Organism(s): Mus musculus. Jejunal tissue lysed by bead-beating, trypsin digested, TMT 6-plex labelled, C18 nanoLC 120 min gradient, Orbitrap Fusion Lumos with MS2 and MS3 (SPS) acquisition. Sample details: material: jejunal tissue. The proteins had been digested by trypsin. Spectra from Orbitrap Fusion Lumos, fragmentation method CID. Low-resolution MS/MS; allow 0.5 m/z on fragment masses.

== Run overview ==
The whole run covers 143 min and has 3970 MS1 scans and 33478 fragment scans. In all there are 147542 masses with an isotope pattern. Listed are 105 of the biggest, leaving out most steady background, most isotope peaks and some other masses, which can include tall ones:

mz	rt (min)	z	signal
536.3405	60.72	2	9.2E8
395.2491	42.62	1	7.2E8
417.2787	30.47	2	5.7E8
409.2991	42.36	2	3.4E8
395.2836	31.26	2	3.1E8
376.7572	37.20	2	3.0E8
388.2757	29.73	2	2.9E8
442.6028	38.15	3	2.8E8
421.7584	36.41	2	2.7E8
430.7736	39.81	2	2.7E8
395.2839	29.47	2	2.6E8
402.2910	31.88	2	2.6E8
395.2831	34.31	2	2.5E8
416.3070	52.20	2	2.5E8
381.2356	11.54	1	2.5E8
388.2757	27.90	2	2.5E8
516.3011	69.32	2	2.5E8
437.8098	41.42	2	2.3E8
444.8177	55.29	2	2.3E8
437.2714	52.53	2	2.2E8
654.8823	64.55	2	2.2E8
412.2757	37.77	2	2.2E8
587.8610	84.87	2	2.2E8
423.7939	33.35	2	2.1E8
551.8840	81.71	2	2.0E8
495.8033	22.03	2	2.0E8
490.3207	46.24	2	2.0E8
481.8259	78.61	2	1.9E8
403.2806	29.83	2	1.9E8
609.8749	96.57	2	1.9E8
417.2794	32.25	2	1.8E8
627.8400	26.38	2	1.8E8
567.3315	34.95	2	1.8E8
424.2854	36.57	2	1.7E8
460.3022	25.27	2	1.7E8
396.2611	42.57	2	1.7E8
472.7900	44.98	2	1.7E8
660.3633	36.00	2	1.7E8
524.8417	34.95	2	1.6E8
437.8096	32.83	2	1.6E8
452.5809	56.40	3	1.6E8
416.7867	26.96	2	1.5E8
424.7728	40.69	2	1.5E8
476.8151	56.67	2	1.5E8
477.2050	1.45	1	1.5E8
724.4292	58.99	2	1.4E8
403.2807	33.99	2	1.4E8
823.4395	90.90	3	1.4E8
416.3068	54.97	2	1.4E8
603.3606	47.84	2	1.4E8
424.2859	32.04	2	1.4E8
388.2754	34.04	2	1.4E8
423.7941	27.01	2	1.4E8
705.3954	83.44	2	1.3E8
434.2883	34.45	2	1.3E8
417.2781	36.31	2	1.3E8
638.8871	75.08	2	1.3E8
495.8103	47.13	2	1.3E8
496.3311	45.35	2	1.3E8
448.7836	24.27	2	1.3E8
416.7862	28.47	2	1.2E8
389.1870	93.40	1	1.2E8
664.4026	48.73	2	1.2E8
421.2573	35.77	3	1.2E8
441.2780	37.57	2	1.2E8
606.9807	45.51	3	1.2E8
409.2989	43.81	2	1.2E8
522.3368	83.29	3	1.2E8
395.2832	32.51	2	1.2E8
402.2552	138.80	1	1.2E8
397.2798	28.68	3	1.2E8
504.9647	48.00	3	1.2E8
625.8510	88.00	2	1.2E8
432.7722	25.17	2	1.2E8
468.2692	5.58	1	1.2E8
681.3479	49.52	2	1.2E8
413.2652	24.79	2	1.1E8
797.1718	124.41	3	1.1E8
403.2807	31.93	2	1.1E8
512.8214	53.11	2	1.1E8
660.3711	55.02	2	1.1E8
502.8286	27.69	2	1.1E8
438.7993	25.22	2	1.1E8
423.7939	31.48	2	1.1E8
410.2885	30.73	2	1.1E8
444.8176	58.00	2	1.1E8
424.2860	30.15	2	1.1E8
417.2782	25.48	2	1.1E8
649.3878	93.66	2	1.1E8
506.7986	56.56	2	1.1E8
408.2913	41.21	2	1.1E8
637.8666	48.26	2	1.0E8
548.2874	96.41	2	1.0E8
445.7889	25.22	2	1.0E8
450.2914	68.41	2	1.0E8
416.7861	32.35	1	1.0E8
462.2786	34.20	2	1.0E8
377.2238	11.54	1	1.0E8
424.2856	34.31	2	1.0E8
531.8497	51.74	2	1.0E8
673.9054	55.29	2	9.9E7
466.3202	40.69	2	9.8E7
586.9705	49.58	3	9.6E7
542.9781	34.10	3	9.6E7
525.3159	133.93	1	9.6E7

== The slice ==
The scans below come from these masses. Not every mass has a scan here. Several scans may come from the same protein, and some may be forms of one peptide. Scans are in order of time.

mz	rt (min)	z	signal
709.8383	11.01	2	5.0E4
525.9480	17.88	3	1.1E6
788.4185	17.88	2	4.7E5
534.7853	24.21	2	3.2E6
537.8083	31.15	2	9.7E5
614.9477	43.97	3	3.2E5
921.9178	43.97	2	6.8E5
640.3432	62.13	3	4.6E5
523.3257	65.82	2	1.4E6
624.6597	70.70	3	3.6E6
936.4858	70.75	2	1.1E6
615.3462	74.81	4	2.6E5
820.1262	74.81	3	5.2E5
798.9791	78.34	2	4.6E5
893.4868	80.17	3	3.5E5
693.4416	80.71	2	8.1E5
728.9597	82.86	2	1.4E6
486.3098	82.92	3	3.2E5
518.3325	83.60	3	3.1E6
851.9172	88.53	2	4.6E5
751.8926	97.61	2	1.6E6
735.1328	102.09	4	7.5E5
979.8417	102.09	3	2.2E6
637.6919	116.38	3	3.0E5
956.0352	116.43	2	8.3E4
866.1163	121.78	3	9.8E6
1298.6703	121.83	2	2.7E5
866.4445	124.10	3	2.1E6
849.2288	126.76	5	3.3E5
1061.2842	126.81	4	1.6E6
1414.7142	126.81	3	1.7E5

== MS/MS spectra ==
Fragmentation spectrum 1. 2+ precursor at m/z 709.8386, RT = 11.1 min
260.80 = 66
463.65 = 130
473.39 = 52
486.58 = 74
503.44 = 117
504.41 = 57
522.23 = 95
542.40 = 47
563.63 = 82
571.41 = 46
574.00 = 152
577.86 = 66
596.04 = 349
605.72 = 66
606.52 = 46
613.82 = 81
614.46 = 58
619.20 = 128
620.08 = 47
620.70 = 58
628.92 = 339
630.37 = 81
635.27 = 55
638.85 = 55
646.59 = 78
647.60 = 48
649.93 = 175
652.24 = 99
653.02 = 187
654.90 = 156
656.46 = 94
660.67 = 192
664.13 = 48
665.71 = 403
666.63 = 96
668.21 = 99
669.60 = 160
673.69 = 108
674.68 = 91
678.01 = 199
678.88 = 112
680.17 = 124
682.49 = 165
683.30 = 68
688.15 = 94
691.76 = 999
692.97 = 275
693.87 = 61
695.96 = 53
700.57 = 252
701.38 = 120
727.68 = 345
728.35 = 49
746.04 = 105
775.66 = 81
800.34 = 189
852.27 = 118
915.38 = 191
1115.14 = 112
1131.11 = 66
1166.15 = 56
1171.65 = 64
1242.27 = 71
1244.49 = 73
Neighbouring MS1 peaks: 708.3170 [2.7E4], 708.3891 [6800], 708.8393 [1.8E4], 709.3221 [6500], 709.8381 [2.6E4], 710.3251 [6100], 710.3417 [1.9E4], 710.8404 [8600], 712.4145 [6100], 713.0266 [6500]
What each peak is: [(596.04, "b3-H2O"), (915.38, "b6"), (800.34, "b5"), (619.20, "y5"), (668.21, "b4-NH3"), (1244.49, "b9"), (614.46, "b3"), (620.08, "y5 M+1")]
Ranking: {"[+229.1629]-QQQADDAEER": "firm, 99%"}
Source protein: Tropomyosin 3, related sequence 7 (Tpm3-rs7, D3Z2H9)

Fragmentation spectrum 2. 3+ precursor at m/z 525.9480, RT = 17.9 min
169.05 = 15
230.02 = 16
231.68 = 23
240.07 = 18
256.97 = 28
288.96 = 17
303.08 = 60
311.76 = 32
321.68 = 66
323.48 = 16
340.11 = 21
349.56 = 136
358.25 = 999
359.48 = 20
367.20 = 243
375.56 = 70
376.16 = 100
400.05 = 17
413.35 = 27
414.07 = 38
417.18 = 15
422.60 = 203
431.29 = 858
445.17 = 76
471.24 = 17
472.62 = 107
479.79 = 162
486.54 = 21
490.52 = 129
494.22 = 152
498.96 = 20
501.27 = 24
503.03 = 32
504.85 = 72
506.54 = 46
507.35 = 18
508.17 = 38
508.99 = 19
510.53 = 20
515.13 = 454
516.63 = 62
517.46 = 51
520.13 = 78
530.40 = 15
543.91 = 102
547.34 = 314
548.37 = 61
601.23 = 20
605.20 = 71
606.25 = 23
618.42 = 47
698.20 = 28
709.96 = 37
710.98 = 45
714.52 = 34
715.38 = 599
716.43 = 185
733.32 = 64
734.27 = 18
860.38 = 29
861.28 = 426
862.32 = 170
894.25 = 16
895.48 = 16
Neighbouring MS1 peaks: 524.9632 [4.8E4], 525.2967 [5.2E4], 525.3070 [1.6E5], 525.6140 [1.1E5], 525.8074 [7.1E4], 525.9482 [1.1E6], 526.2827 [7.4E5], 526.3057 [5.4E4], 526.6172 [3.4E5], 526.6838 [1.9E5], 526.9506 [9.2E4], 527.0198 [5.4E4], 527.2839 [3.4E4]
What each peak is: [(358.25, "y5²⁺ or y1-H2O"), (431.29, "b5²⁺"), (715.38, "y5"), (515.13, "b7²⁺"), (861.28, "b5"), (547.34, "y3"), (367.20, "b4²⁺"), (716.43, "y5 M+1"), (862.32, "b5 M+1"), (479.79, "b6²⁺"), (543.91, "b8²⁺"), (376.16, "y1"), (445.17, "b2"), (605.20, "b3"), (733.32, "b4"), (548.37, "y3 M+1"), (618.42, "y4"), (606.25, "b3 M+1"), (734.27, "b4 M+1")]
Ranking: {"[+229.1629]-SQC[+57.0215]QQPAGNK[+229.1629]": "firm, 99%"}
Source protein: Adenylyl cyclase-associated protein 1 (Cap1, P40124)

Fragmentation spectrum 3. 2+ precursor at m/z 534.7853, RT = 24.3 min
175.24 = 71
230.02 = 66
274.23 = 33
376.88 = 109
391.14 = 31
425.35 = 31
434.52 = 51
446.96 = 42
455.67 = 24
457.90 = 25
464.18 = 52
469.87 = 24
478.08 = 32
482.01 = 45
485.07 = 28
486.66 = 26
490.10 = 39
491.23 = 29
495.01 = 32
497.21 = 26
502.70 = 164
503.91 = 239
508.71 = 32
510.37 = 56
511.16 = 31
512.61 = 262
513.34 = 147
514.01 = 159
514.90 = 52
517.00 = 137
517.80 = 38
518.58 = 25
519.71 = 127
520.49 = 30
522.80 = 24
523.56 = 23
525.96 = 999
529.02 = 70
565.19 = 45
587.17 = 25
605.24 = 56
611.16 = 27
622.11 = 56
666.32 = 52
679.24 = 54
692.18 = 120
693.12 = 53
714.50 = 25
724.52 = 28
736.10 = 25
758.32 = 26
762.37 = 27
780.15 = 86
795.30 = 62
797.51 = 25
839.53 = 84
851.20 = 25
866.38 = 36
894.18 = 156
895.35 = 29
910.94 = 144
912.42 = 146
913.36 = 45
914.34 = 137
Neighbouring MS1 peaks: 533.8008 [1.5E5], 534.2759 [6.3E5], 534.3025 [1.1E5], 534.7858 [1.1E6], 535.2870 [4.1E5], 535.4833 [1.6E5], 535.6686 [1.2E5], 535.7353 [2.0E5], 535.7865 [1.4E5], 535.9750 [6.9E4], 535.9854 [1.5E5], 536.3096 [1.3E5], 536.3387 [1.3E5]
What each peak is: [(525.96, "prec-H2O²⁺"), (503.91, "y5"), (894.18, "b7"), (692.18, "y7"), (376.88, "b1"), (780.15, "b6"), (622.11, "b4"), (679.24, "b5"), (693.12, "y7 M+1"), (464.18, "b2"), (565.19, "b3"), (895.35, "b7 M+1"), (587.17, "y6-H2O")]
Ranking: {"[+229.1629]-FSTGGTNR": "firm, 99%"}
Source protein: Carboxypeptidase A1 (Cpa1, Q7TPZ8)

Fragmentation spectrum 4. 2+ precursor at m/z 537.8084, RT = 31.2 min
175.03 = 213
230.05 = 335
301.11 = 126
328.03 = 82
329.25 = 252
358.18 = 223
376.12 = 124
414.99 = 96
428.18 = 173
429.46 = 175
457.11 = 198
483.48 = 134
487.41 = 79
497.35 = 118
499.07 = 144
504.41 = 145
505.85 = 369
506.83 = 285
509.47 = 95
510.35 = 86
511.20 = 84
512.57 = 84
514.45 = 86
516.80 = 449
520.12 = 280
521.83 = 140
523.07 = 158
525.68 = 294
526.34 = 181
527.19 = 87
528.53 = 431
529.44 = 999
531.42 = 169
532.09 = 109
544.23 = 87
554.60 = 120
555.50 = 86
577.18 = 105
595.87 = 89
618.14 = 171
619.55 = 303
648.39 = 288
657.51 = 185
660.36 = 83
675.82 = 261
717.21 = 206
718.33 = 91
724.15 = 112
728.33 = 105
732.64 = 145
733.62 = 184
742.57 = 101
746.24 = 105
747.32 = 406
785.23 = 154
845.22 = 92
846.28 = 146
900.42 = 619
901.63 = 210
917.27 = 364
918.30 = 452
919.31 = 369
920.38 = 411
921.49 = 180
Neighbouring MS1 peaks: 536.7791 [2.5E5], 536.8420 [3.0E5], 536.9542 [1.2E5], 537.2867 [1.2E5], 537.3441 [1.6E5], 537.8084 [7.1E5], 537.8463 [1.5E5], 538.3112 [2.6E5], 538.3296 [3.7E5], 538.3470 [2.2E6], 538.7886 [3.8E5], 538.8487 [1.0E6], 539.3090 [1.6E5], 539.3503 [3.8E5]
What each peak is: [(900.42, "b6"), (528.53, "prec-H2O²⁺"), (358.18, "b1"), (175.03, "y1"), (717.21, "y6"), (457.11, "b2"), (657.51, "b4"), (526.34, "b3-H2O"), (618.14, "y5"), (531.42, "y4"), (785.23, "b5"), (718.33, "y6 M+1"), (544.23, "b3")]
Ranking: {"[+229.1629]-QVSLQDR": "firm, 98%"}
Source protein: Chymotrypsinogen B (Ctrb1, Q9CR35)

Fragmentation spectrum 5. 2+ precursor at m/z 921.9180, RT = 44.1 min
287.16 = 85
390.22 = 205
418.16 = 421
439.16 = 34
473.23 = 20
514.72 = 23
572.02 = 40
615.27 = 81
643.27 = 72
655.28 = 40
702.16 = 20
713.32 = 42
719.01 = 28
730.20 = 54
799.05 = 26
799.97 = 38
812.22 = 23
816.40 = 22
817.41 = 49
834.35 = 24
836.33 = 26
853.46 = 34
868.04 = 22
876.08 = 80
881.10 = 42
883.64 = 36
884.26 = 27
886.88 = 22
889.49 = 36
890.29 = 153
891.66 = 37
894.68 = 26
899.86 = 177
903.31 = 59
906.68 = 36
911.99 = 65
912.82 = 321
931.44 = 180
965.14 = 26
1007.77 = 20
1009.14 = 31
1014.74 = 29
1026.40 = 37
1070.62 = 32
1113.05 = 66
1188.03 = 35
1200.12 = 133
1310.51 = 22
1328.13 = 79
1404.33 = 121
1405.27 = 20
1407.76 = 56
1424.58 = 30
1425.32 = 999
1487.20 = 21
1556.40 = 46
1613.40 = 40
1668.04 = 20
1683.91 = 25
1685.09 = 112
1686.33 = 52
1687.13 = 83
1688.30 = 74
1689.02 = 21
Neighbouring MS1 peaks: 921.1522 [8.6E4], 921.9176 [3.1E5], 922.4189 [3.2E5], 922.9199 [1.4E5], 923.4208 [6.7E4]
What each peak is: [(1425.32, "y13"), (418.16, "b2"), (912.82, "prec-H2O²⁺"), (390.22, "a2"), (931.44, "b8"), (1200.12, "y10"), (1404.33, "b12"), (287.16, "b1"), (615.27, "a5"), (643.27, "b5"), (903.31, "a8"), (730.20, "b6"), (817.41, "b7"), (1556.40, "y14"), (572.02, "b4"), (655.28, "y5"), (1026.40, "y8"), (439.16, "y3"), (1009.14, "y8-NH3"), (799.05, "b7-H2O"), (702.16, "a6"), (1405.27, "b12 M+1")]
Ranking: {"[+229.1629]-GMPGASSNPC[+57.0215]SETYR": "firm, 99%"}
Source protein: Carboxypeptidase A1 (Cpa1, Q7TPZ8)

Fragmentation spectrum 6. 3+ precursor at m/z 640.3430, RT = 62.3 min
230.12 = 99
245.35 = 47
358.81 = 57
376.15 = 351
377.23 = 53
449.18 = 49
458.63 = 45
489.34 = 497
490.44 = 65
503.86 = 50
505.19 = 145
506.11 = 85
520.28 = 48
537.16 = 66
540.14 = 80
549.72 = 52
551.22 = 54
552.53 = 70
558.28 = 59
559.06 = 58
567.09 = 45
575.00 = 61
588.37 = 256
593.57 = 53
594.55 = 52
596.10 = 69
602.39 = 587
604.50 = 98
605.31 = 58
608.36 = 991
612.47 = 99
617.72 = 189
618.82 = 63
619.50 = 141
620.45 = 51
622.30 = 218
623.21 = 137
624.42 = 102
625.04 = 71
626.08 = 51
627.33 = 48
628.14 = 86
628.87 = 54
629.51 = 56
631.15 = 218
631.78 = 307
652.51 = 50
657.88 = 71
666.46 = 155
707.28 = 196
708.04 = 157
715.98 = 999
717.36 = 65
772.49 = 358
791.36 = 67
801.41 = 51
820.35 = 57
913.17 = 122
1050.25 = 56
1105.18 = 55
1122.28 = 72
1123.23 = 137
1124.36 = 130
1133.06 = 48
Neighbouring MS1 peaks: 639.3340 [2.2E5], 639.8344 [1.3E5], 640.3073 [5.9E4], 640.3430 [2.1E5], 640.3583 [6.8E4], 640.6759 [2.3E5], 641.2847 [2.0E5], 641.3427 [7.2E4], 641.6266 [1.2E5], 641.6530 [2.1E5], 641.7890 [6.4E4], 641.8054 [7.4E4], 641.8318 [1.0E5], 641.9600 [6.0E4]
What each peak is: [(715.98, "b11²⁺"), (602.39, "b9²⁺"), (489.34, "y2"), (772.49, "b12²⁺"), (376.15, "y1"), (588.37, "y3"), (707.28, "b11-H2O²⁺ or b11-NH3²⁺"), (666.46, "b10²⁺"), (490.44, "y2 M+1"), (358.81, "y4²⁺"), (377.23, "y1 M+1"), (245.35, "y2²⁺")]
Ranking: {"[+229.1629]-DQGSDEENVQVLK[+229.1629]": "good, 85%", "anything else": "speculative, 15%"}
Source protein: Chymotrypsinogen B (Ctrb1, Q9CR35)

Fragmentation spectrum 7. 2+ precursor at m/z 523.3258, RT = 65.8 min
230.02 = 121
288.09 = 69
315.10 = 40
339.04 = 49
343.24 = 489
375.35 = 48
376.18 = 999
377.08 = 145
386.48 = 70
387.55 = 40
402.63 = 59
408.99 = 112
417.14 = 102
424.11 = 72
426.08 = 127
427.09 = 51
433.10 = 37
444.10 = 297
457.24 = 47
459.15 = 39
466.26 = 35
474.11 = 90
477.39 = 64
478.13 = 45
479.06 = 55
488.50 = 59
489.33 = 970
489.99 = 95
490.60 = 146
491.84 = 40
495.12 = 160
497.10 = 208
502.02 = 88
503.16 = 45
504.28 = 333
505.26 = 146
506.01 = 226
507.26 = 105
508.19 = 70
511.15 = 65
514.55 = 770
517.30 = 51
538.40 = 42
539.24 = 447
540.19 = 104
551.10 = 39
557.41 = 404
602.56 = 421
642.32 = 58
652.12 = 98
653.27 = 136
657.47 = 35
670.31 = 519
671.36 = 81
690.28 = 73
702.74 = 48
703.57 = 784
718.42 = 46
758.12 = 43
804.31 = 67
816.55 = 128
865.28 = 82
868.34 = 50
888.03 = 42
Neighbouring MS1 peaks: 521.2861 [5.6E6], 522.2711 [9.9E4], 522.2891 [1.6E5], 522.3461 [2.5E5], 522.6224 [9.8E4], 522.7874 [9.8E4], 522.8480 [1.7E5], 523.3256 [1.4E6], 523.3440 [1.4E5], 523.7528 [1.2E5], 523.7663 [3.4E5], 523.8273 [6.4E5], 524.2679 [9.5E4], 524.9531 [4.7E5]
What each peak is: [(376.18, "y1"), (489.33, "y2"), (703.57, "y4"), (514.55, "prec-H2O²⁺"), (670.31, "b6"), (343.24, "b3"), (539.24, "b5-H2O"), (602.56, "y3"), (557.41, "b5"), (444.10, "b4"), (377.08, "y1 M+1"), (653.27, "b6-NH3"), (816.55, "y5"), (426.08, "b4-H2O"), (230.02, "b2"), (408.99, "y5²⁺"), (671.36, "b6 M+1"), (642.32, "a6"), (315.10, "a3")]
Ranking: {"NDITLLK[+229.1629]": "good, 95%"}
Source protein: Chymotrypsinogen B (Ctrb1, Q9CR35)

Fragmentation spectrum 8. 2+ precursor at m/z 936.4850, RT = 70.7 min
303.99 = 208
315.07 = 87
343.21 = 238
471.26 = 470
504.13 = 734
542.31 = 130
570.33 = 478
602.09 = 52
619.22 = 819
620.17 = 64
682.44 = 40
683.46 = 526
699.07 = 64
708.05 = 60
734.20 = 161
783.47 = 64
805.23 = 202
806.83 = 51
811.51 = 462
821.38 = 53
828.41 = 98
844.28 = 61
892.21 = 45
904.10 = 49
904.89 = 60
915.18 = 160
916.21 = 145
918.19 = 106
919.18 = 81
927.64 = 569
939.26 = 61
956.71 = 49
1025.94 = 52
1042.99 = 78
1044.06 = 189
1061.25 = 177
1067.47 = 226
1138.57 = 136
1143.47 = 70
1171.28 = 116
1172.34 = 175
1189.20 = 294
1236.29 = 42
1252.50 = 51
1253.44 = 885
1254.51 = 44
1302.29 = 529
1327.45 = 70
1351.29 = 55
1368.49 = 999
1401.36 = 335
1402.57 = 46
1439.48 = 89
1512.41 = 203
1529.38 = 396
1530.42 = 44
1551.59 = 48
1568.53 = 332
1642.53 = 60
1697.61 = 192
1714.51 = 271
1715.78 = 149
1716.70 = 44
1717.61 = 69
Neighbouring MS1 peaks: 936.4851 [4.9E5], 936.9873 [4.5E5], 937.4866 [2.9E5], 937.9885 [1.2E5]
Against scan 1, this peptide measures about 453.29 Da heavier. Shared peaks include that scan's y5. Moved by the same mass: scan 1's b3 to 1067.47 (b7 here), b5 to 1253.44 (b9 here), b6 to 1368.49 (b10 here), b9 to 1697.61 (b13 here).
What each peak is: [(1368.49, "b10"), (1253.44, "b9"), (619.22, "y5"), (504.13, "y4"), (927.64, "prec-H2O²⁺"), (1302.29, "y11"), (683.46, "b4"), (570.33, "b3"), (471.26, "b2"), (811.51, "b5"), (1529.38, "y13"), (1401.36, "y12"), (1568.53, "b12"), (1189.20, "y10"), (343.21, "b1"), (1067.47, "b7"), (303.99, "y2"), (1512.41, "y13-NH3"), (805.23, "y7"), (1697.61, "b13"), (1061.25, "y9"), (1172.34, "y10-NH3"), (734.20, "y6"), (915.18, "y8-H2O"), (1138.57, "b8"), (542.31, "a3"), (1171.28, "y10-H2O"), (1439.48, "b11"), (315.07, "a1"), (783.47, "a5"), (620.17, "y5 M+1"), (939.26, "b6"), (602.09, "y5-NH3"), (1551.59, "b12-NH3"), (1254.51, "b9 M+1"), (1530.42, "y13 M+1")]
Ranking: {"[+229.1629]-IQVLQQQADDAEER": "firm, 99%"}
Source protein: Tropomyosin 3, related sequence 7 (Tpm3-rs7, D3Z2H9)

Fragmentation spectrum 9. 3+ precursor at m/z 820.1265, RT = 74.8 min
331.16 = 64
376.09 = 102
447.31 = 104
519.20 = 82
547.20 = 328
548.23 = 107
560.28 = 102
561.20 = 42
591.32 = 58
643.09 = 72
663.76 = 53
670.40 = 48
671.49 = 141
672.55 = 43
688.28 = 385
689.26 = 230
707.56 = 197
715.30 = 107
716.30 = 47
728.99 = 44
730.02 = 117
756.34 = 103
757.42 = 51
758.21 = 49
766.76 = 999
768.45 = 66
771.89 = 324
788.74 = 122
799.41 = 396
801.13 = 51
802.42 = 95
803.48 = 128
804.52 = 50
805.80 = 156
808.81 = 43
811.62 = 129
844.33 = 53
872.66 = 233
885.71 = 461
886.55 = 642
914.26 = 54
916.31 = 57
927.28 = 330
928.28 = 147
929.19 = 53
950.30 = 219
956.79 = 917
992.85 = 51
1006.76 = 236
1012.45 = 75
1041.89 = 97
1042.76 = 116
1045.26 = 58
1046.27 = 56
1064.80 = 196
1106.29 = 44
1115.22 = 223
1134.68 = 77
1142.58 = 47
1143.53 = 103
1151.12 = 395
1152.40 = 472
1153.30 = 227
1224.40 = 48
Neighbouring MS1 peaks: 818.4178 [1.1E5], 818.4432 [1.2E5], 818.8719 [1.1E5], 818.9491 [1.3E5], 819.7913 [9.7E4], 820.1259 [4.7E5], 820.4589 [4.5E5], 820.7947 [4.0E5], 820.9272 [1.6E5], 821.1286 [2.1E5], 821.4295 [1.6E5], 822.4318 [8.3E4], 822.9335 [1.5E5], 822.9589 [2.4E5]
What each peak is: [(766.76, "y9²⁺"), (956.79, "y13²⁺"), (885.71, "b12²⁺"), (688.28, "y4"), (927.28, "b7"), (547.20, "b3"), (771.89, "b10²⁺"), (1006.76, "b14²⁺"), (872.66, "y11²⁺"), (950.30, "b13²⁺"), (707.56, "b9²⁺"), (1064.80, "y15²⁺"), (928.28, "b7 M+1"), (803.48, "y5"), (715.30, "b5"), (548.23, "b3 M+1"), (447.31, "y2"), (376.09, "y1"), (560.28, "y3"), (1041.89, "b15²⁺"), (519.20, "a3"), (643.09, "b8²⁺"), (331.16, "b1"), (916.31, "y6"), (804.52, "y5 M+1"), (670.40, "y4-H2O"), (716.30, "b5 M+1"), (561.20, "y3 M+1")]
Ranking: {"[+229.1629]-TSEPAPDK[+229.1629]EELDQLAK[+229.1629]": "firm, 99%"}
Source protein: Carboxypeptidase A1 (Cpa1, Q7TPZ8)

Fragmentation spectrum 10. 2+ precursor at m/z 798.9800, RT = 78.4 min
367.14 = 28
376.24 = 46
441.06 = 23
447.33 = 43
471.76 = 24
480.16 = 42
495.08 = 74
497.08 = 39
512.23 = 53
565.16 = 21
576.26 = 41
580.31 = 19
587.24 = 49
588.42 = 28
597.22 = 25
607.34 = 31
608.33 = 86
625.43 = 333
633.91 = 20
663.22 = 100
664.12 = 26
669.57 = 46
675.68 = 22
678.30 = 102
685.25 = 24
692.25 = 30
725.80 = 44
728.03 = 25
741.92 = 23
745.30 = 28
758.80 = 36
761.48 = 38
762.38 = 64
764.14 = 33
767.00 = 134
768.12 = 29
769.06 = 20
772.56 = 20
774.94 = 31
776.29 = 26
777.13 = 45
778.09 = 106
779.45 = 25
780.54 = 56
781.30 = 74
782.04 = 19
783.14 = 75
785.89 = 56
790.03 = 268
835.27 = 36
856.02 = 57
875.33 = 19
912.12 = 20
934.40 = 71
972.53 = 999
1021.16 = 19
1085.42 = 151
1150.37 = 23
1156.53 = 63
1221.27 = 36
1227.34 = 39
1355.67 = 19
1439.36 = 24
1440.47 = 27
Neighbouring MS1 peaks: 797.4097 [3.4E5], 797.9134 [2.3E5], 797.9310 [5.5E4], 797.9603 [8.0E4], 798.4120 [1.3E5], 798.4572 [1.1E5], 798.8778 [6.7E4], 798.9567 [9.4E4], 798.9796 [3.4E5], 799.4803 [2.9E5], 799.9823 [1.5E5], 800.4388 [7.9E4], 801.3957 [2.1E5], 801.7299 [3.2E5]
What each peak is: [(972.53, "y7"), (625.43, "b6"), (790.03, "prec-H2O²⁺"), (1085.42, "y8"), (678.30, "y11²⁺"), (663.22, "y4"), (608.33, "b6-NH3"), (495.08, "b5-NH3"), (934.40, "b9"), (762.38, "y5"), (1156.53, "y9"), (512.23, "b5"), (376.24, "y1"), (447.33, "y2"), (576.26, "y3"), (607.34, "b6-H2O"), (745.30, "y5-NH3"), (664.12, "y4 M+1"), (441.06, "b4")]
Ranking: {"LQQAALPIVSEAK[+229.1629]": "firm, 99%"}
Source protein: Chymotrypsinogen B (Ctrb1, Q9CR35)

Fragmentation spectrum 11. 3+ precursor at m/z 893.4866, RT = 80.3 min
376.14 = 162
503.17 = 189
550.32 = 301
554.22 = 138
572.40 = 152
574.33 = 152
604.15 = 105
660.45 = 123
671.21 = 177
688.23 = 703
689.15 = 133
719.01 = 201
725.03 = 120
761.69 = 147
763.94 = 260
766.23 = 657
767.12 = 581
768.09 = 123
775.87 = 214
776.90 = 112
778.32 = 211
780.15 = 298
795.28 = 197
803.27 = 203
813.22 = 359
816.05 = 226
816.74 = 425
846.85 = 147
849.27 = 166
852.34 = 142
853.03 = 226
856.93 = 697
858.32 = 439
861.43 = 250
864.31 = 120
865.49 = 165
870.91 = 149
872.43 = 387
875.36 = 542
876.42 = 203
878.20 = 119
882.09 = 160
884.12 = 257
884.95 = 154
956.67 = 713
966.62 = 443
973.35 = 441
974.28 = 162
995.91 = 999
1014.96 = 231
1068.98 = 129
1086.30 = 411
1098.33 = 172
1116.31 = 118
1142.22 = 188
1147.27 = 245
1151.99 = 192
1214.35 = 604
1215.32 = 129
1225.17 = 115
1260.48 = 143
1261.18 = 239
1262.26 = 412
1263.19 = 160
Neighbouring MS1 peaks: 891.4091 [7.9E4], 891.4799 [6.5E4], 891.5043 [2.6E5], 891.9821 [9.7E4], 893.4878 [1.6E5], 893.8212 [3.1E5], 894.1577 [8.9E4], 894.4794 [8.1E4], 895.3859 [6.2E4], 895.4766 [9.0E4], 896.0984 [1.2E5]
Against scan 9, this peptide measures about 220.08 Da heavier. Recurring here: scan 9's y1, y4, y5, y11²⁺ and y13²⁺. Moved by the same mass, divided by the ion's charge: that scan's b7 to 1147.27 (b9 here), b10²⁺ to 882.09 (b12²⁺ here), b12²⁺ to 995.91 (b14²⁺ here), b14²⁺ to 1116.31 (b16²⁺ here), b15²⁺ to 1151.99 (b17²⁺ here).
What each peak is: [(995.91, "b14²⁺"), (956.67, "y13²⁺"), (688.23, "y4"), (766.23, "y9²⁺"), (872.43, "y11²⁺"), (1147.27, "b9"), (803.27, "y5"), (1151.99, "b17²⁺"), (671.21, "y4-NH3"), (376.14, "y1"), (882.09, "b12²⁺"), (574.33, "b9²⁺"), (689.15, "y4 M+1"), (864.31, "b6"), (1116.31, "b16²⁺")]
Ranking: {"[+229.1629]-GYTSEPAPDK[+229.1629]EELDQLAK[+229.1629]": "firm, 99%"}
Source protein: Carboxypeptidase A1 (Cpa1, Q7TPZ8)

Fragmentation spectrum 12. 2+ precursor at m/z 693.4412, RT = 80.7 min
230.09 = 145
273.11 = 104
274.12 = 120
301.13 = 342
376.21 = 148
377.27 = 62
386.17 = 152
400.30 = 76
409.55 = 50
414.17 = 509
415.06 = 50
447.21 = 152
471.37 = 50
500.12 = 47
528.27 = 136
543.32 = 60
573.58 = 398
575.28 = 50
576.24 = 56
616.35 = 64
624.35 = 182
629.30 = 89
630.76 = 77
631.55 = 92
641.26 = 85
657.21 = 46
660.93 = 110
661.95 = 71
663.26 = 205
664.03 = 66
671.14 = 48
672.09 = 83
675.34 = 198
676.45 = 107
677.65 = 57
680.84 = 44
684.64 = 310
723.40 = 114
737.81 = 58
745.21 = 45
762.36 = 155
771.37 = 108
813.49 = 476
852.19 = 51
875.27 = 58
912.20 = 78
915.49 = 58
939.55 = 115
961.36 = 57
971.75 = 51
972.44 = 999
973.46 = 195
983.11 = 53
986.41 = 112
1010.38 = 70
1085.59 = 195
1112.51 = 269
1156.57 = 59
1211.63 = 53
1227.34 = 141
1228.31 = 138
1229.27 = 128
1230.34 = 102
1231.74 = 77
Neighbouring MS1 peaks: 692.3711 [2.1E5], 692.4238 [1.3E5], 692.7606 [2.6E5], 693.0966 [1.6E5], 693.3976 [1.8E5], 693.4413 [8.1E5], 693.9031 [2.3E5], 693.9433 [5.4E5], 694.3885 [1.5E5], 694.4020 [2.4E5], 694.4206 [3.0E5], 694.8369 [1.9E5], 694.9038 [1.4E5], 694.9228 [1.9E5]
Compared with scan 10, this peptide measures about 211.08 Da lighter. Recurring here: scan 10's y1, y2, y3, y4, y5, y7 and y8. Shifted by that mass: scan 10's b5 to 301.13 (b1 here), b6 to 414.17 (b2 here), b9 to 723.40 (b5 here).
What each peak is: [(972.44, "y7"), (414.17, "b2"), (301.13, "b1"), (684.64, "prec-H2O²⁺"), (663.26, "y4"), (973.46, "y7 M+1"), (1085.59, "y8"), (624.35, "b4"), (762.36, "y5"), (386.17, "a2"), (447.21, "y2"), (376.21, "y1"), (939.55, "b7"), (723.40, "b5"), (273.11, "a1"), (1010.38, "b8"), (543.32, "y8²⁺"), (576.24, "y3"), (415.06, "b2 M+1")]
Ranking: {"[+229.1629]-ALPIVSEAK[+229.1629]": "firm, 99%"}
Source protein: Chymotrypsinogen B (Ctrb1, Q9CR35)

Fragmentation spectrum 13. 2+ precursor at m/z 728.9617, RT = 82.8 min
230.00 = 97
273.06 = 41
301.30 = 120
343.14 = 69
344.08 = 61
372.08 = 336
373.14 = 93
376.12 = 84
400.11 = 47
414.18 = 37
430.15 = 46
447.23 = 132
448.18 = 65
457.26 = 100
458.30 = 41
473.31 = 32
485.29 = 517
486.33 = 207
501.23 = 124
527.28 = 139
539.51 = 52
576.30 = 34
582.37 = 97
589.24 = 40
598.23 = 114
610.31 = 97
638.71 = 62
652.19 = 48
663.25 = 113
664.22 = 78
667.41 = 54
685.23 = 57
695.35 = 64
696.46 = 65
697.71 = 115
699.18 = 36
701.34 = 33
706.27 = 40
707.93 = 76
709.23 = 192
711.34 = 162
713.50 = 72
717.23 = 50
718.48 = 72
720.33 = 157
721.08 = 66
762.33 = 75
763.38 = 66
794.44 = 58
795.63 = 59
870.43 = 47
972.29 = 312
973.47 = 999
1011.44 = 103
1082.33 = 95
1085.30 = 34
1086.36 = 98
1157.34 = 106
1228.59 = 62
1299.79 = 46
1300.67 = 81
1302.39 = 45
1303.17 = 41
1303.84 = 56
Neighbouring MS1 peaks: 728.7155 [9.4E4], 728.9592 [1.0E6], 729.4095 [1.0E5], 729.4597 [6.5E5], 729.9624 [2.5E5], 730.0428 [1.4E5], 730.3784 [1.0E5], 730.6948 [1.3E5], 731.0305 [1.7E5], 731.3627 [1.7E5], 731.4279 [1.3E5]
Against scan 12, the neutral mass is about 71.04 Da heavier. The peaks in common include that scan's b1, y1, y2, y3, y4, y5 and y7. Shifted by that mass: scan 12's b2 to 485.29 (b3 here), b4 to 695.35 (b5 here), b5 to 794.44 (b6 here).
What each peak is: [(485.29, "b3"), (372.08, "b2"), (972.29, "y7"), (486.33, "b3 M+1"), (447.23, "y2"), (301.30, "b1"), (663.25, "y4"), (457.26, "a3"), (582.37, "b4"), (373.14, "b2 M+1"), (376.12, "y1"), (762.33, "y5"), (695.35, "b5"), (794.44, "b6"), (667.41, "a5"), (430.15, "y2-NH3"), (273.06, "a1"), (576.30, "y3")]
Ranking: {"[+229.1629]-AALPIVSEAK[+229.1629]": "firm, 99%"}
Source protein: Chymotrypsinogen B (Ctrb1, Q9CR35)

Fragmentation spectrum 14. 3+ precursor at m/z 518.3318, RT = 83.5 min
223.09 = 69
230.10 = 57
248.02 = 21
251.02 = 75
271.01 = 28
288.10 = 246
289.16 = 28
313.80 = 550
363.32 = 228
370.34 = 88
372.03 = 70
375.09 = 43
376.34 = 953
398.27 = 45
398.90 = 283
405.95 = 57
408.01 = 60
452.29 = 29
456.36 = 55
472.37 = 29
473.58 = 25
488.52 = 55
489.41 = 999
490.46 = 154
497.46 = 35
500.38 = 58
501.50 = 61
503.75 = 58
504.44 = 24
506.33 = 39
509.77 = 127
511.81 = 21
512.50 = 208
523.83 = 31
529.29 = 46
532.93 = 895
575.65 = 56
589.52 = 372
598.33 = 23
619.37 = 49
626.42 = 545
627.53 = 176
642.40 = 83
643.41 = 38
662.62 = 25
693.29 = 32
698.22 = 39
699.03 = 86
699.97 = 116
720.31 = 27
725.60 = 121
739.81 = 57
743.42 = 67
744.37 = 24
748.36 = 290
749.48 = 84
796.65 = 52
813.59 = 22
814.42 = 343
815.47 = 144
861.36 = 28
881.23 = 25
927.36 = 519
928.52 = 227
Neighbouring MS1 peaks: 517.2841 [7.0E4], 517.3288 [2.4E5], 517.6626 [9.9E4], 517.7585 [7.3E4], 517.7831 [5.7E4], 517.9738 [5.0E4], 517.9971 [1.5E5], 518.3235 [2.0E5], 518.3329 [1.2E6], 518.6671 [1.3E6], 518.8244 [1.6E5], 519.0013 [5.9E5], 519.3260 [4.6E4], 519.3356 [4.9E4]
What each peak is: [(489.41, "y2"), (376.34, "y1"), (532.93, "b8²⁺"), (313.80, "y3²⁺"), (626.42, "y3"), (927.36, "b7"), (589.52, "b9²⁺"), (814.42, "b6"), (398.90, "b6-H2O²⁺ or y9³⁺"), (363.32, "b5-H2O²⁺"), (928.52, "b7 M+1"), (512.50, "prec-H2O³⁺"), (627.53, "y3 M+1"), (490.46, "y2 M+1"), (815.47, "b6 M+1"), (370.34, "y4²⁺"), (642.40, "b4"), (743.42, "b5"), (405.95, "y5²⁺"), (456.36, "y6²⁺"), (529.29, "b3"), (643.41, "b4 M+1"), (744.37, "b5 M+1")]
Ranking: {"[+229.1629]-ELGITALHIK[+229.1629]": "firm, 99%"}
Source protein: Small ribosomal subunit protein uS11 (Rps14, P62264)

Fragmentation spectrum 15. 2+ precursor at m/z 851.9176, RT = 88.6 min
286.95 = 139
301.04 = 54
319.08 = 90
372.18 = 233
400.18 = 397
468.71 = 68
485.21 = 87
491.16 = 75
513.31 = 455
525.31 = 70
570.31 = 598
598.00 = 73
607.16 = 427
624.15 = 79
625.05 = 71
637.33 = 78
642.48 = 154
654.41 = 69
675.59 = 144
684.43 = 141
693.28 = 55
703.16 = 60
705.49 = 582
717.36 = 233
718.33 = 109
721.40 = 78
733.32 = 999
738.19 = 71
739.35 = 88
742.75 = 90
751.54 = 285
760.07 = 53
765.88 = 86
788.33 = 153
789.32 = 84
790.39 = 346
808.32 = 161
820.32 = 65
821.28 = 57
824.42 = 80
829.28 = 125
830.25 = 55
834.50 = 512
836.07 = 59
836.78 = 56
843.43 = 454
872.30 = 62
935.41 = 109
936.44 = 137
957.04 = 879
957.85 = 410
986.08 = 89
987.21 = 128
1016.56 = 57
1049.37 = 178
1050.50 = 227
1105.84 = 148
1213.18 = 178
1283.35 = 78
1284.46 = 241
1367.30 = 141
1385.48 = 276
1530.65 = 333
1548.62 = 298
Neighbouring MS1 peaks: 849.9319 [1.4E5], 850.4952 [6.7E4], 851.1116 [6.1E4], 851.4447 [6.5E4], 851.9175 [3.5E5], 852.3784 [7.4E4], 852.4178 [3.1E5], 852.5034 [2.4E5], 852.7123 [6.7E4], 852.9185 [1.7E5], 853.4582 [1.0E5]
What each peak is: [(1530.65, "b12-NH3"), (1385.48, "y12-NH3"), (717.36, "b5"), (1049.37, "b8"), (788.33, "b6"), (718.33, "b5 M+1"), (935.41, "b7"), (319.08, "y2"), (789.32, "b6 M+1"), (1283.35, "b10"), (491.16, "y4"), (654.41, "y5")]
Ranking: {"[+229.1629]-ALSTDAFNYATYH": "firm, 99%"}
Source protein: Carboxypeptidase A1 (Cpa1, Q7TPZ8)

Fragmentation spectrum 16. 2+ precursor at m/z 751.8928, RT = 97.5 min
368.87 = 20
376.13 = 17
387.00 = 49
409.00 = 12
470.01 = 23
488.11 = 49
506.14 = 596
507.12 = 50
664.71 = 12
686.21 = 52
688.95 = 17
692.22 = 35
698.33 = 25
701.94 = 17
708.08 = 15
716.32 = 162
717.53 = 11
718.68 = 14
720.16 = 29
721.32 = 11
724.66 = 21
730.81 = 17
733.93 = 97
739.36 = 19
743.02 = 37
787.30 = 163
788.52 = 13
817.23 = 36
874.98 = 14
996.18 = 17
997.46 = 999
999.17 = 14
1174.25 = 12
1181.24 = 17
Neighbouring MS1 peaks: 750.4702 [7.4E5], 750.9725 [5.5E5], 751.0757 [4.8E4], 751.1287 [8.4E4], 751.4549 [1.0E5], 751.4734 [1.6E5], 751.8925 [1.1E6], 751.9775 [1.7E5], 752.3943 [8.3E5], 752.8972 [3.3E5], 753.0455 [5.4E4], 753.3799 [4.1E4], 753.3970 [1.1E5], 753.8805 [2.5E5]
What each peak is: [(997.46, "b7"), (506.14, "y5"), (787.30, "b5"), (716.32, "y7"), (686.21, "b4"), (507.12, "y5 M+1"), (488.11, "y5-H2O"), (743.02, "prec-H2O²⁺"), (817.23, "y8"), (698.33, "y7-H2O"), (409.00, "y4")]
Ranking: {"[+229.1629]-IEDVTPIPSDST": "good, 90%"}
Source protein: Small ribosomal subunit protein uS11 (Rps14, P62264)

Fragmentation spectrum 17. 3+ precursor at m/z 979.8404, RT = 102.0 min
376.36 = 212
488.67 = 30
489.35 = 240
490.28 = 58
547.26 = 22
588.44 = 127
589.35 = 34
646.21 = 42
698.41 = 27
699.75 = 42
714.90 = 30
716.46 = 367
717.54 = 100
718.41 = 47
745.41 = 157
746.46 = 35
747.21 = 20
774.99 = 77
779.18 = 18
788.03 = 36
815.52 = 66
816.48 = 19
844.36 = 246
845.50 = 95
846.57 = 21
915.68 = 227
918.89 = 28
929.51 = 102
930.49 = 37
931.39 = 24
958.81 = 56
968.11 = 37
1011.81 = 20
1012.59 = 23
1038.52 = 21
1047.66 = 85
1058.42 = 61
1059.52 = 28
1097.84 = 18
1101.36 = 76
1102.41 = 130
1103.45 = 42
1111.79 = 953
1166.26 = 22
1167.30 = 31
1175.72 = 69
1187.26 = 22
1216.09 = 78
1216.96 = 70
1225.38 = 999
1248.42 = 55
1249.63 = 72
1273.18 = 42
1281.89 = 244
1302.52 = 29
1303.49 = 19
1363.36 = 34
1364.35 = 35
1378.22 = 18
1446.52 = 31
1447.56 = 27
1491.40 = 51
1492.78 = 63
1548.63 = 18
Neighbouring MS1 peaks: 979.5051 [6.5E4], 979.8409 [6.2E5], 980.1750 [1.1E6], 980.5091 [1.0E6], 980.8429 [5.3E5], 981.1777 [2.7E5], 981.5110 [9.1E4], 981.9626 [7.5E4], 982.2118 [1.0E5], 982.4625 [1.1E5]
Relative to scan 6, this peptide measures about 1018.49 Da heavier. The peaks in common include scan 6's y1, y2 and y3. Moved by the same mass, divided by the ion's charge: that scan's b9²⁺ to 1111.79 (b19²⁺ here), b10²⁺ to 1175.72 (b20²⁺ here), b11²⁺ to 1225.38 (b21²⁺ here), b12²⁺ to 1281.89 (b22²⁺ here).
What each peak is: [(1225.38, "b21²⁺"), (1111.79, "b19²⁺"), (716.46, "y4"), (844.36, "b6"), (1281.89, "b22²⁺"), (489.35, "y2"), (915.68, "b7"), (376.36, "y1"), (745.41, "b5"), (1102.41, "b19-H2O²⁺"), (588.44, "y3"), (929.51, "y6"), (717.54, "y4 M+1"), (1047.66, "y17²⁺"), (1216.09, "b21-H2O²⁺"), (774.99, "b13²⁺"), (1175.72, "b20²⁺"), (815.52, "y5"), (1058.42, "y7"), (490.28, "y2 M+1"), (646.21, "b4"), (930.49, "y6 M+1"), (788.03, "y12²⁺"), (589.35, "y3 M+1"), (1302.52, "y9"), (918.89, "y14²⁺"), (1059.52, "y7 M+1"), (698.41, "y4-H2O"), (547.26, "b3"), (1303.49, "y9 M+1"), (816.48, "y5 M+1"), (1548.63, "b13")]
Ranking: {"[+229.1629]-TTDVVVAGEFDQGSDEENVQVLK[+229.1629]": "firm, 99%"}
Source protein: Chymotrypsinogen B (Ctrb1, Q9CR35)

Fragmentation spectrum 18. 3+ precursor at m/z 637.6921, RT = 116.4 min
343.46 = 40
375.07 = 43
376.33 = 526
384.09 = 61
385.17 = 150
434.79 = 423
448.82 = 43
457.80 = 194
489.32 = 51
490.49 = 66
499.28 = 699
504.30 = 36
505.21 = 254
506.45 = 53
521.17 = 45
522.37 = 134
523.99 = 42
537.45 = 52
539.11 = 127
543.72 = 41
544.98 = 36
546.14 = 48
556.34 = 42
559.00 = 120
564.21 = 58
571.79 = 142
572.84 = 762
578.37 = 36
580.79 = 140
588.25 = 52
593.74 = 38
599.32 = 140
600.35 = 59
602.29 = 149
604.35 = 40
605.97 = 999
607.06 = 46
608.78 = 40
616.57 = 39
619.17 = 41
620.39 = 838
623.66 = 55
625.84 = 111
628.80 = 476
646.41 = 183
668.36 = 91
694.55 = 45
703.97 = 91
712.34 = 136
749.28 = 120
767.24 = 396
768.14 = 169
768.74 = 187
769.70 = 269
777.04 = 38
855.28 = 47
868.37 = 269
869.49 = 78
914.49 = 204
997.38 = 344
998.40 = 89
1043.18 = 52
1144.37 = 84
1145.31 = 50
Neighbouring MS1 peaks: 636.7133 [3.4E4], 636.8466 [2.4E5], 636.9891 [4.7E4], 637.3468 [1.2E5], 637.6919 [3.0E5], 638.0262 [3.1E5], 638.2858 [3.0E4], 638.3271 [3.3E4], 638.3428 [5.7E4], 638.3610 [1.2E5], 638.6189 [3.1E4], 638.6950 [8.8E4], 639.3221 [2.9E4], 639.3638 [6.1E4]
What each peak is: [(620.39, "y3"), (572.84, "b9²⁺"), (499.28, "b8²⁺"), (376.33, "y1"), (434.79, "b7²⁺"), (767.24, "y4"), (997.38, "b8"), (868.37, "b7"), (505.21, "y2"), (914.49, "y5"), (457.80, "y5²⁺"), (768.74, "b12²⁺"), (646.41, "b10²⁺"), (768.14, "y4 M+1"), (385.17, "b6²⁺"), (602.29, "y3-H2O"), (571.79, "y7²⁺"), (599.32, "b4"), (712.34, "b5"), (522.37, "y6²⁺"), (749.28, "y11²⁺ or y4-H2O"), (703.97, "b11²⁺"), (998.40, "b8 M+1"), (1144.37, "b9"), (869.49, "b7 M+1"), (384.09, "y4²⁺"), (1145.31, "b9 M+1")]
Ranking: {"[+229.1629]-LAGQLGVEFFDEK[+229.1629]": "firm, 99%"}
Source protein: Serine/threonine-protein phosphatase 2A 65 kDa regulatory subunit A alpha isoform (Ppp2r1a, Q76MZ3) (or a close relative)

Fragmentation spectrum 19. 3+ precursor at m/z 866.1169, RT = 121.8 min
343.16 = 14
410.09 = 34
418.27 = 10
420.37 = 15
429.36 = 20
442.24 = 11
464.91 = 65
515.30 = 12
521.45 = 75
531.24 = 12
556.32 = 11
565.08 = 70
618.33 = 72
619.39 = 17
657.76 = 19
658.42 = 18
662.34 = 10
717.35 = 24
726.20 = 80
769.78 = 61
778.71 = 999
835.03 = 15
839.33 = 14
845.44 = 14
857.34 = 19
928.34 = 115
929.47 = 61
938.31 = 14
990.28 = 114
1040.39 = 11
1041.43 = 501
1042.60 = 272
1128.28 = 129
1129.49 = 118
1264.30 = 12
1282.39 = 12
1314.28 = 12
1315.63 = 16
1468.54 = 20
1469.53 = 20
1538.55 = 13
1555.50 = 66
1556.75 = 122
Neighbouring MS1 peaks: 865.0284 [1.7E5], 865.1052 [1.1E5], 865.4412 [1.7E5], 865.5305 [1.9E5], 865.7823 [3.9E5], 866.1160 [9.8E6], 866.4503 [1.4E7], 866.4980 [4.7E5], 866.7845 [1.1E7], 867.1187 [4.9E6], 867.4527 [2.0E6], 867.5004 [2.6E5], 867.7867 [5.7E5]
What each peak is: [(778.71, "y13²⁺"), (1041.43, "b8"), (1042.60, "b8 M+1"), (1128.28, "y9"), (928.34, "b7"), (990.28, "b16²⁺"), (521.45, "b8²⁺"), (618.33, "y5"), (565.08, "y9²⁺"), (1555.50, "y13"), (464.91, "b7²⁺"), (929.47, "b7 M+1"), (717.35, "y6"), (1468.54, "b12"), (1469.53, "b12 M+1"), (619.39, "y5 M+1")]
Ranking: {"[+229.1629]-IVNGEDAIPGSWPWQVSLQDR": "firm, 99%"}
Source protein: Chymotrypsinogen B (Ctrb1, Q9CR35)

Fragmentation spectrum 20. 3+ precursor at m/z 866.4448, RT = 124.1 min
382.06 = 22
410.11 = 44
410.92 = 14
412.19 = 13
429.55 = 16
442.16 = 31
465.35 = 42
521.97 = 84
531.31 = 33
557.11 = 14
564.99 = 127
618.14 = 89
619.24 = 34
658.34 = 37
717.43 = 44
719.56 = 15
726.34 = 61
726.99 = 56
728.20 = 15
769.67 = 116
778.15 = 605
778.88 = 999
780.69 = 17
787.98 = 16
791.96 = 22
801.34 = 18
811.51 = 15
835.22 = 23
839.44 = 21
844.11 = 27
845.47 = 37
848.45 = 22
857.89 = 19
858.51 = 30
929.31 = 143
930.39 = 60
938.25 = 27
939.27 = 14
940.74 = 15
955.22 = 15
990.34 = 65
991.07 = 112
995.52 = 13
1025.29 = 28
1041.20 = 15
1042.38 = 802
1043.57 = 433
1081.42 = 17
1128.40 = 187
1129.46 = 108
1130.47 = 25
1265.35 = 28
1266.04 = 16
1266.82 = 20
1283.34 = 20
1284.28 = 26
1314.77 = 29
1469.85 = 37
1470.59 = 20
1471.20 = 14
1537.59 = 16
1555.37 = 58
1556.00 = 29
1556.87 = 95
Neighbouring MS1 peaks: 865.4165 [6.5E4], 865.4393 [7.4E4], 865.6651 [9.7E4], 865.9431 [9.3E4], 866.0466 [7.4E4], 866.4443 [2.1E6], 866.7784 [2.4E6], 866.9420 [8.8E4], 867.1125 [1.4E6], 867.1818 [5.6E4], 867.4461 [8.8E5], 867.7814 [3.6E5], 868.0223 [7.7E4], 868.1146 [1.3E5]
Against scan 19, this peptide measures about 0.98 Da heavier. Recurring here: that scan's b16²⁺, y5, y6, y9, y9²⁺ and y13²⁺.
What each peak is: [(778.88, "y13²⁺"), (1042.38, "b8"), (1043.57, "b8 M+1"), (1128.40, "y9"), (929.31, "b7"), (564.99, "y9²⁺"), (769.67, "y13-NH3²⁺ or y13-H2O²⁺"), (1129.46, "y9 M+1"), (618.14, "y5"), (521.97, "b8²⁺"), (990.34, "b16²⁺"), (930.39, "b7 M+1"), (717.43, "y6"), (845.47, "y7"), (619.24, "y5 M+1"), (531.31, "y4"), (442.16, "b2"), (858.51, "b6")]
Ranking: {"[+229.1629]-IVN[+0.9840]GEDAIPGSWPWQVSLQDR": "good, 95%"}
Source protein: Chymotrypsinogen B (Ctrb1, Q9CR35)

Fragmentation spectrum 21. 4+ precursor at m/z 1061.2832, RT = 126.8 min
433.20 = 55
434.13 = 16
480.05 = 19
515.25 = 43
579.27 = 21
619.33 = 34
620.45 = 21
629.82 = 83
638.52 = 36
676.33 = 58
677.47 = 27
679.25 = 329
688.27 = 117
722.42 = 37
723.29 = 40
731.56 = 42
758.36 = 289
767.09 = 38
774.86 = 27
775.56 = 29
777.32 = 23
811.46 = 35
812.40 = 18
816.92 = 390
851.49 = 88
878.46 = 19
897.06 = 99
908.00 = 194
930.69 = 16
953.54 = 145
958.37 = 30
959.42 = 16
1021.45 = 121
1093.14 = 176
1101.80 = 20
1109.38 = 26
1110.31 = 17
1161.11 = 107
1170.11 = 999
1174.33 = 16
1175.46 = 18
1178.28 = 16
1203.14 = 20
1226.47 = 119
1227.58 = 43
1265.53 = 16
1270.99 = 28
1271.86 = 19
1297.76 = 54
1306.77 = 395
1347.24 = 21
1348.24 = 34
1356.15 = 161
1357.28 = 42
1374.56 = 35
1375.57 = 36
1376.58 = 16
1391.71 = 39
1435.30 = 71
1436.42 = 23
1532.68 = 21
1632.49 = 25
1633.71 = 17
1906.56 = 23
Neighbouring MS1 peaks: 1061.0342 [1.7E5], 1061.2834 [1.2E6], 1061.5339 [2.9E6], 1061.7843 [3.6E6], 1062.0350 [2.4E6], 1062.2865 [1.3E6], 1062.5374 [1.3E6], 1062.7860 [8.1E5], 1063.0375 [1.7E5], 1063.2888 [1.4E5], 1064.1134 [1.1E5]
What each peak is: [(816.92, "b14²⁺"), (1356.15, "y23²⁺"), (1021.45, "y17²⁺"), (1226.47, "y21²⁺"), (688.27, "b11²⁺"), (676.33, "y4"), (433.20, "y2"), (515.25, "b3"), (1375.57, "b11 M+1"), (811.46, "b6"), (1374.56, "b11"), (619.33, "y3"), (958.37, "b7"), (677.47, "y4 M+1"), (774.86, "y13²⁺"), (1109.38, "y8"), (777.32, "y5"), (1532.68, "b13"), (878.46, "y6"), (812.40, "b6 M+1"), (1110.31, "y8 M+1"), (959.42, "b7 M+1"), (434.13, "y2 M+1")]
Ranking: {"[+229.1629]-LATPAQFSETVSAVC[+57.0215]LPTVDDDFPAGTLC[+57.0215]ATTGWGK[+229.1629]": "good, 90%"}
Source protein: Chymotrypsinogen B (Ctrb1, Q9CR35)

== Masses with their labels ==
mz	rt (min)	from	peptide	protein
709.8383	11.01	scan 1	[+229.1629]-QQQADDAEER	Tpm3-rs7
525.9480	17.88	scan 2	[+229.1629]-SQC[+57.0215]QQPAGNK[+229.1629]	Cap1
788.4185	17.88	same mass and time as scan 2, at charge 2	[+229.1629]-SQC[+57.0215]QQPAGNK[+229.1629]	Cap1
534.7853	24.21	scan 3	[+229.1629]-FSTGGTNR	Cpa1
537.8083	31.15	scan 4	[+229.1629]-QVSLQDR	Ctrb1
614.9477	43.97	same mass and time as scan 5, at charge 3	[+229.1629]-GMPGASSNPC[+57.0215]SETYR	Cpa1
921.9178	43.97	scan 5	[+229.1629]-GMPGASSNPC[+57.0215]SETYR	Cpa1
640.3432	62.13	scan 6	[+229.1629]-DQGSDEENVQVLK[+229.1629]	Ctrb1
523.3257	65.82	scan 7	NDITLLK[+229.1629]	Ctrb1
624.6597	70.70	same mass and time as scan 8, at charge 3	[+229.1629]-IQVLQQQADDAEER	Tpm3-rs7
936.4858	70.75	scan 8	[+229.1629]-IQVLQQQADDAEER	Tpm3-rs7
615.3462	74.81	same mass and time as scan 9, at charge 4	[+229.1629]-TSEPAPDK[+229.1629]EELDQLAK[+229.1629]	Cpa1
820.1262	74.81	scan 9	[+229.1629]-TSEPAPDK[+229.1629]EELDQLAK[+229.1629]	Cpa1
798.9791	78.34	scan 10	LQQAALPIVSEAK[+229.1629]	Ctrb1
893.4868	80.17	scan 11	[+229.1629]-GYTSEPAPDK[+229.1629]EELDQLAK[+229.1629]	Cpa1
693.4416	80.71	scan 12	[+229.1629]-ALPIVSEAK[+229.1629]	Ctrb1
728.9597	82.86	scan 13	[+229.1629]-AALPIVSEAK[+229.1629]	Ctrb1
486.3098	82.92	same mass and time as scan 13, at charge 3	[+229.1629]-AALPIVSEAK[+229.1629]	Ctrb1
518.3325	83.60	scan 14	[+229.1629]-ELGITALHIK[+229.1629]	Rps14
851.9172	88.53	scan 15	[+229.1629]-ALSTDAFNYATYH	Cpa1
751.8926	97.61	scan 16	[+229.1629]-IEDVTPIPSDST	Rps14
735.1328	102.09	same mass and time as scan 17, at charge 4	[+229.1629]-TTDVVVAGEFDQGSDEENVQVLK[+229.1629]	Ctrb1
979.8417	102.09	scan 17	[+229.1629]-TTDVVVAGEFDQGSDEENVQVLK[+229.1629]	Ctrb1
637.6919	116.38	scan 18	[+229.1629]-LAGQLGVEFFDEK[+229.1629]	Ppp2r1a (or a close relative)
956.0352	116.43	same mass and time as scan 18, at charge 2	[+229.1629]-LAGQLGVEFFDEK[+229.1629]	Ppp2r1a (or a close relative)
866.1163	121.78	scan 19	[+229.1629]-IVNGEDAIPGSWPWQVSLQDR	Ctrb1
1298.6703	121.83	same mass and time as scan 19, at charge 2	[+229.1629]-IVNGEDAIPGSWPWQVSLQDR	Ctrb1
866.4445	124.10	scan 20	[+229.1629]-IVN[+0.9840]GEDAIPGSWPWQVSLQDR	Ctrb1
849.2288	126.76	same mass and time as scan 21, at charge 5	[+229.1629]-LATPAQFSETVSAVC[+57.0215]LPTVDDDFPAGTLC[+57.0215]ATTGWGK[+229.1629]	Ctrb1
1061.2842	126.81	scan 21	[+229.1629]-LATPAQFSETVSAVC[+57.0215]LPTVDDDFPAGTLC[+57.0215]ATTGWGK[+229.1629]	Ctrb1
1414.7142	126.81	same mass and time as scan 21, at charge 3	[+229.1629]-LATPAQFSETVSAVC[+57.0215]LPTVDDDFPAGTLC[+57.0215]ATTGWGK[+229.1629]	Ctrb1

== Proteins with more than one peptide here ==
- Scans 1 and 8: 2 peptides of Tropomyosin 3, related sequence 7 (Tpm3-rs7, D3Z2H9). These scans cover residues 14-27 of its 248 residues.
- Scans 3, 5, 9, 11 and 15: 5 peptides of Carboxypeptidase A1 (Cpa1, Q7TPZ8). These scans cover residues 111-123, 162-169, 262-276 and 317-334 of its 419 residues.
- Scans 4, 6, 7, 10, 12, 13, 17, 19, 20 and 21: 9 peptides of Chymotrypsinogen B (Ctrb1, Q9CR35). These scans cover residues 34-54, 80-102, 119-161 and 173-185 of its 263 residues.
- Scans 14 and 16: 2 peptides of Small ribosomal subunit protein uS11 (Rps14, P62264). These scans cover residues 87-96 and 129-140 of its 151 residues.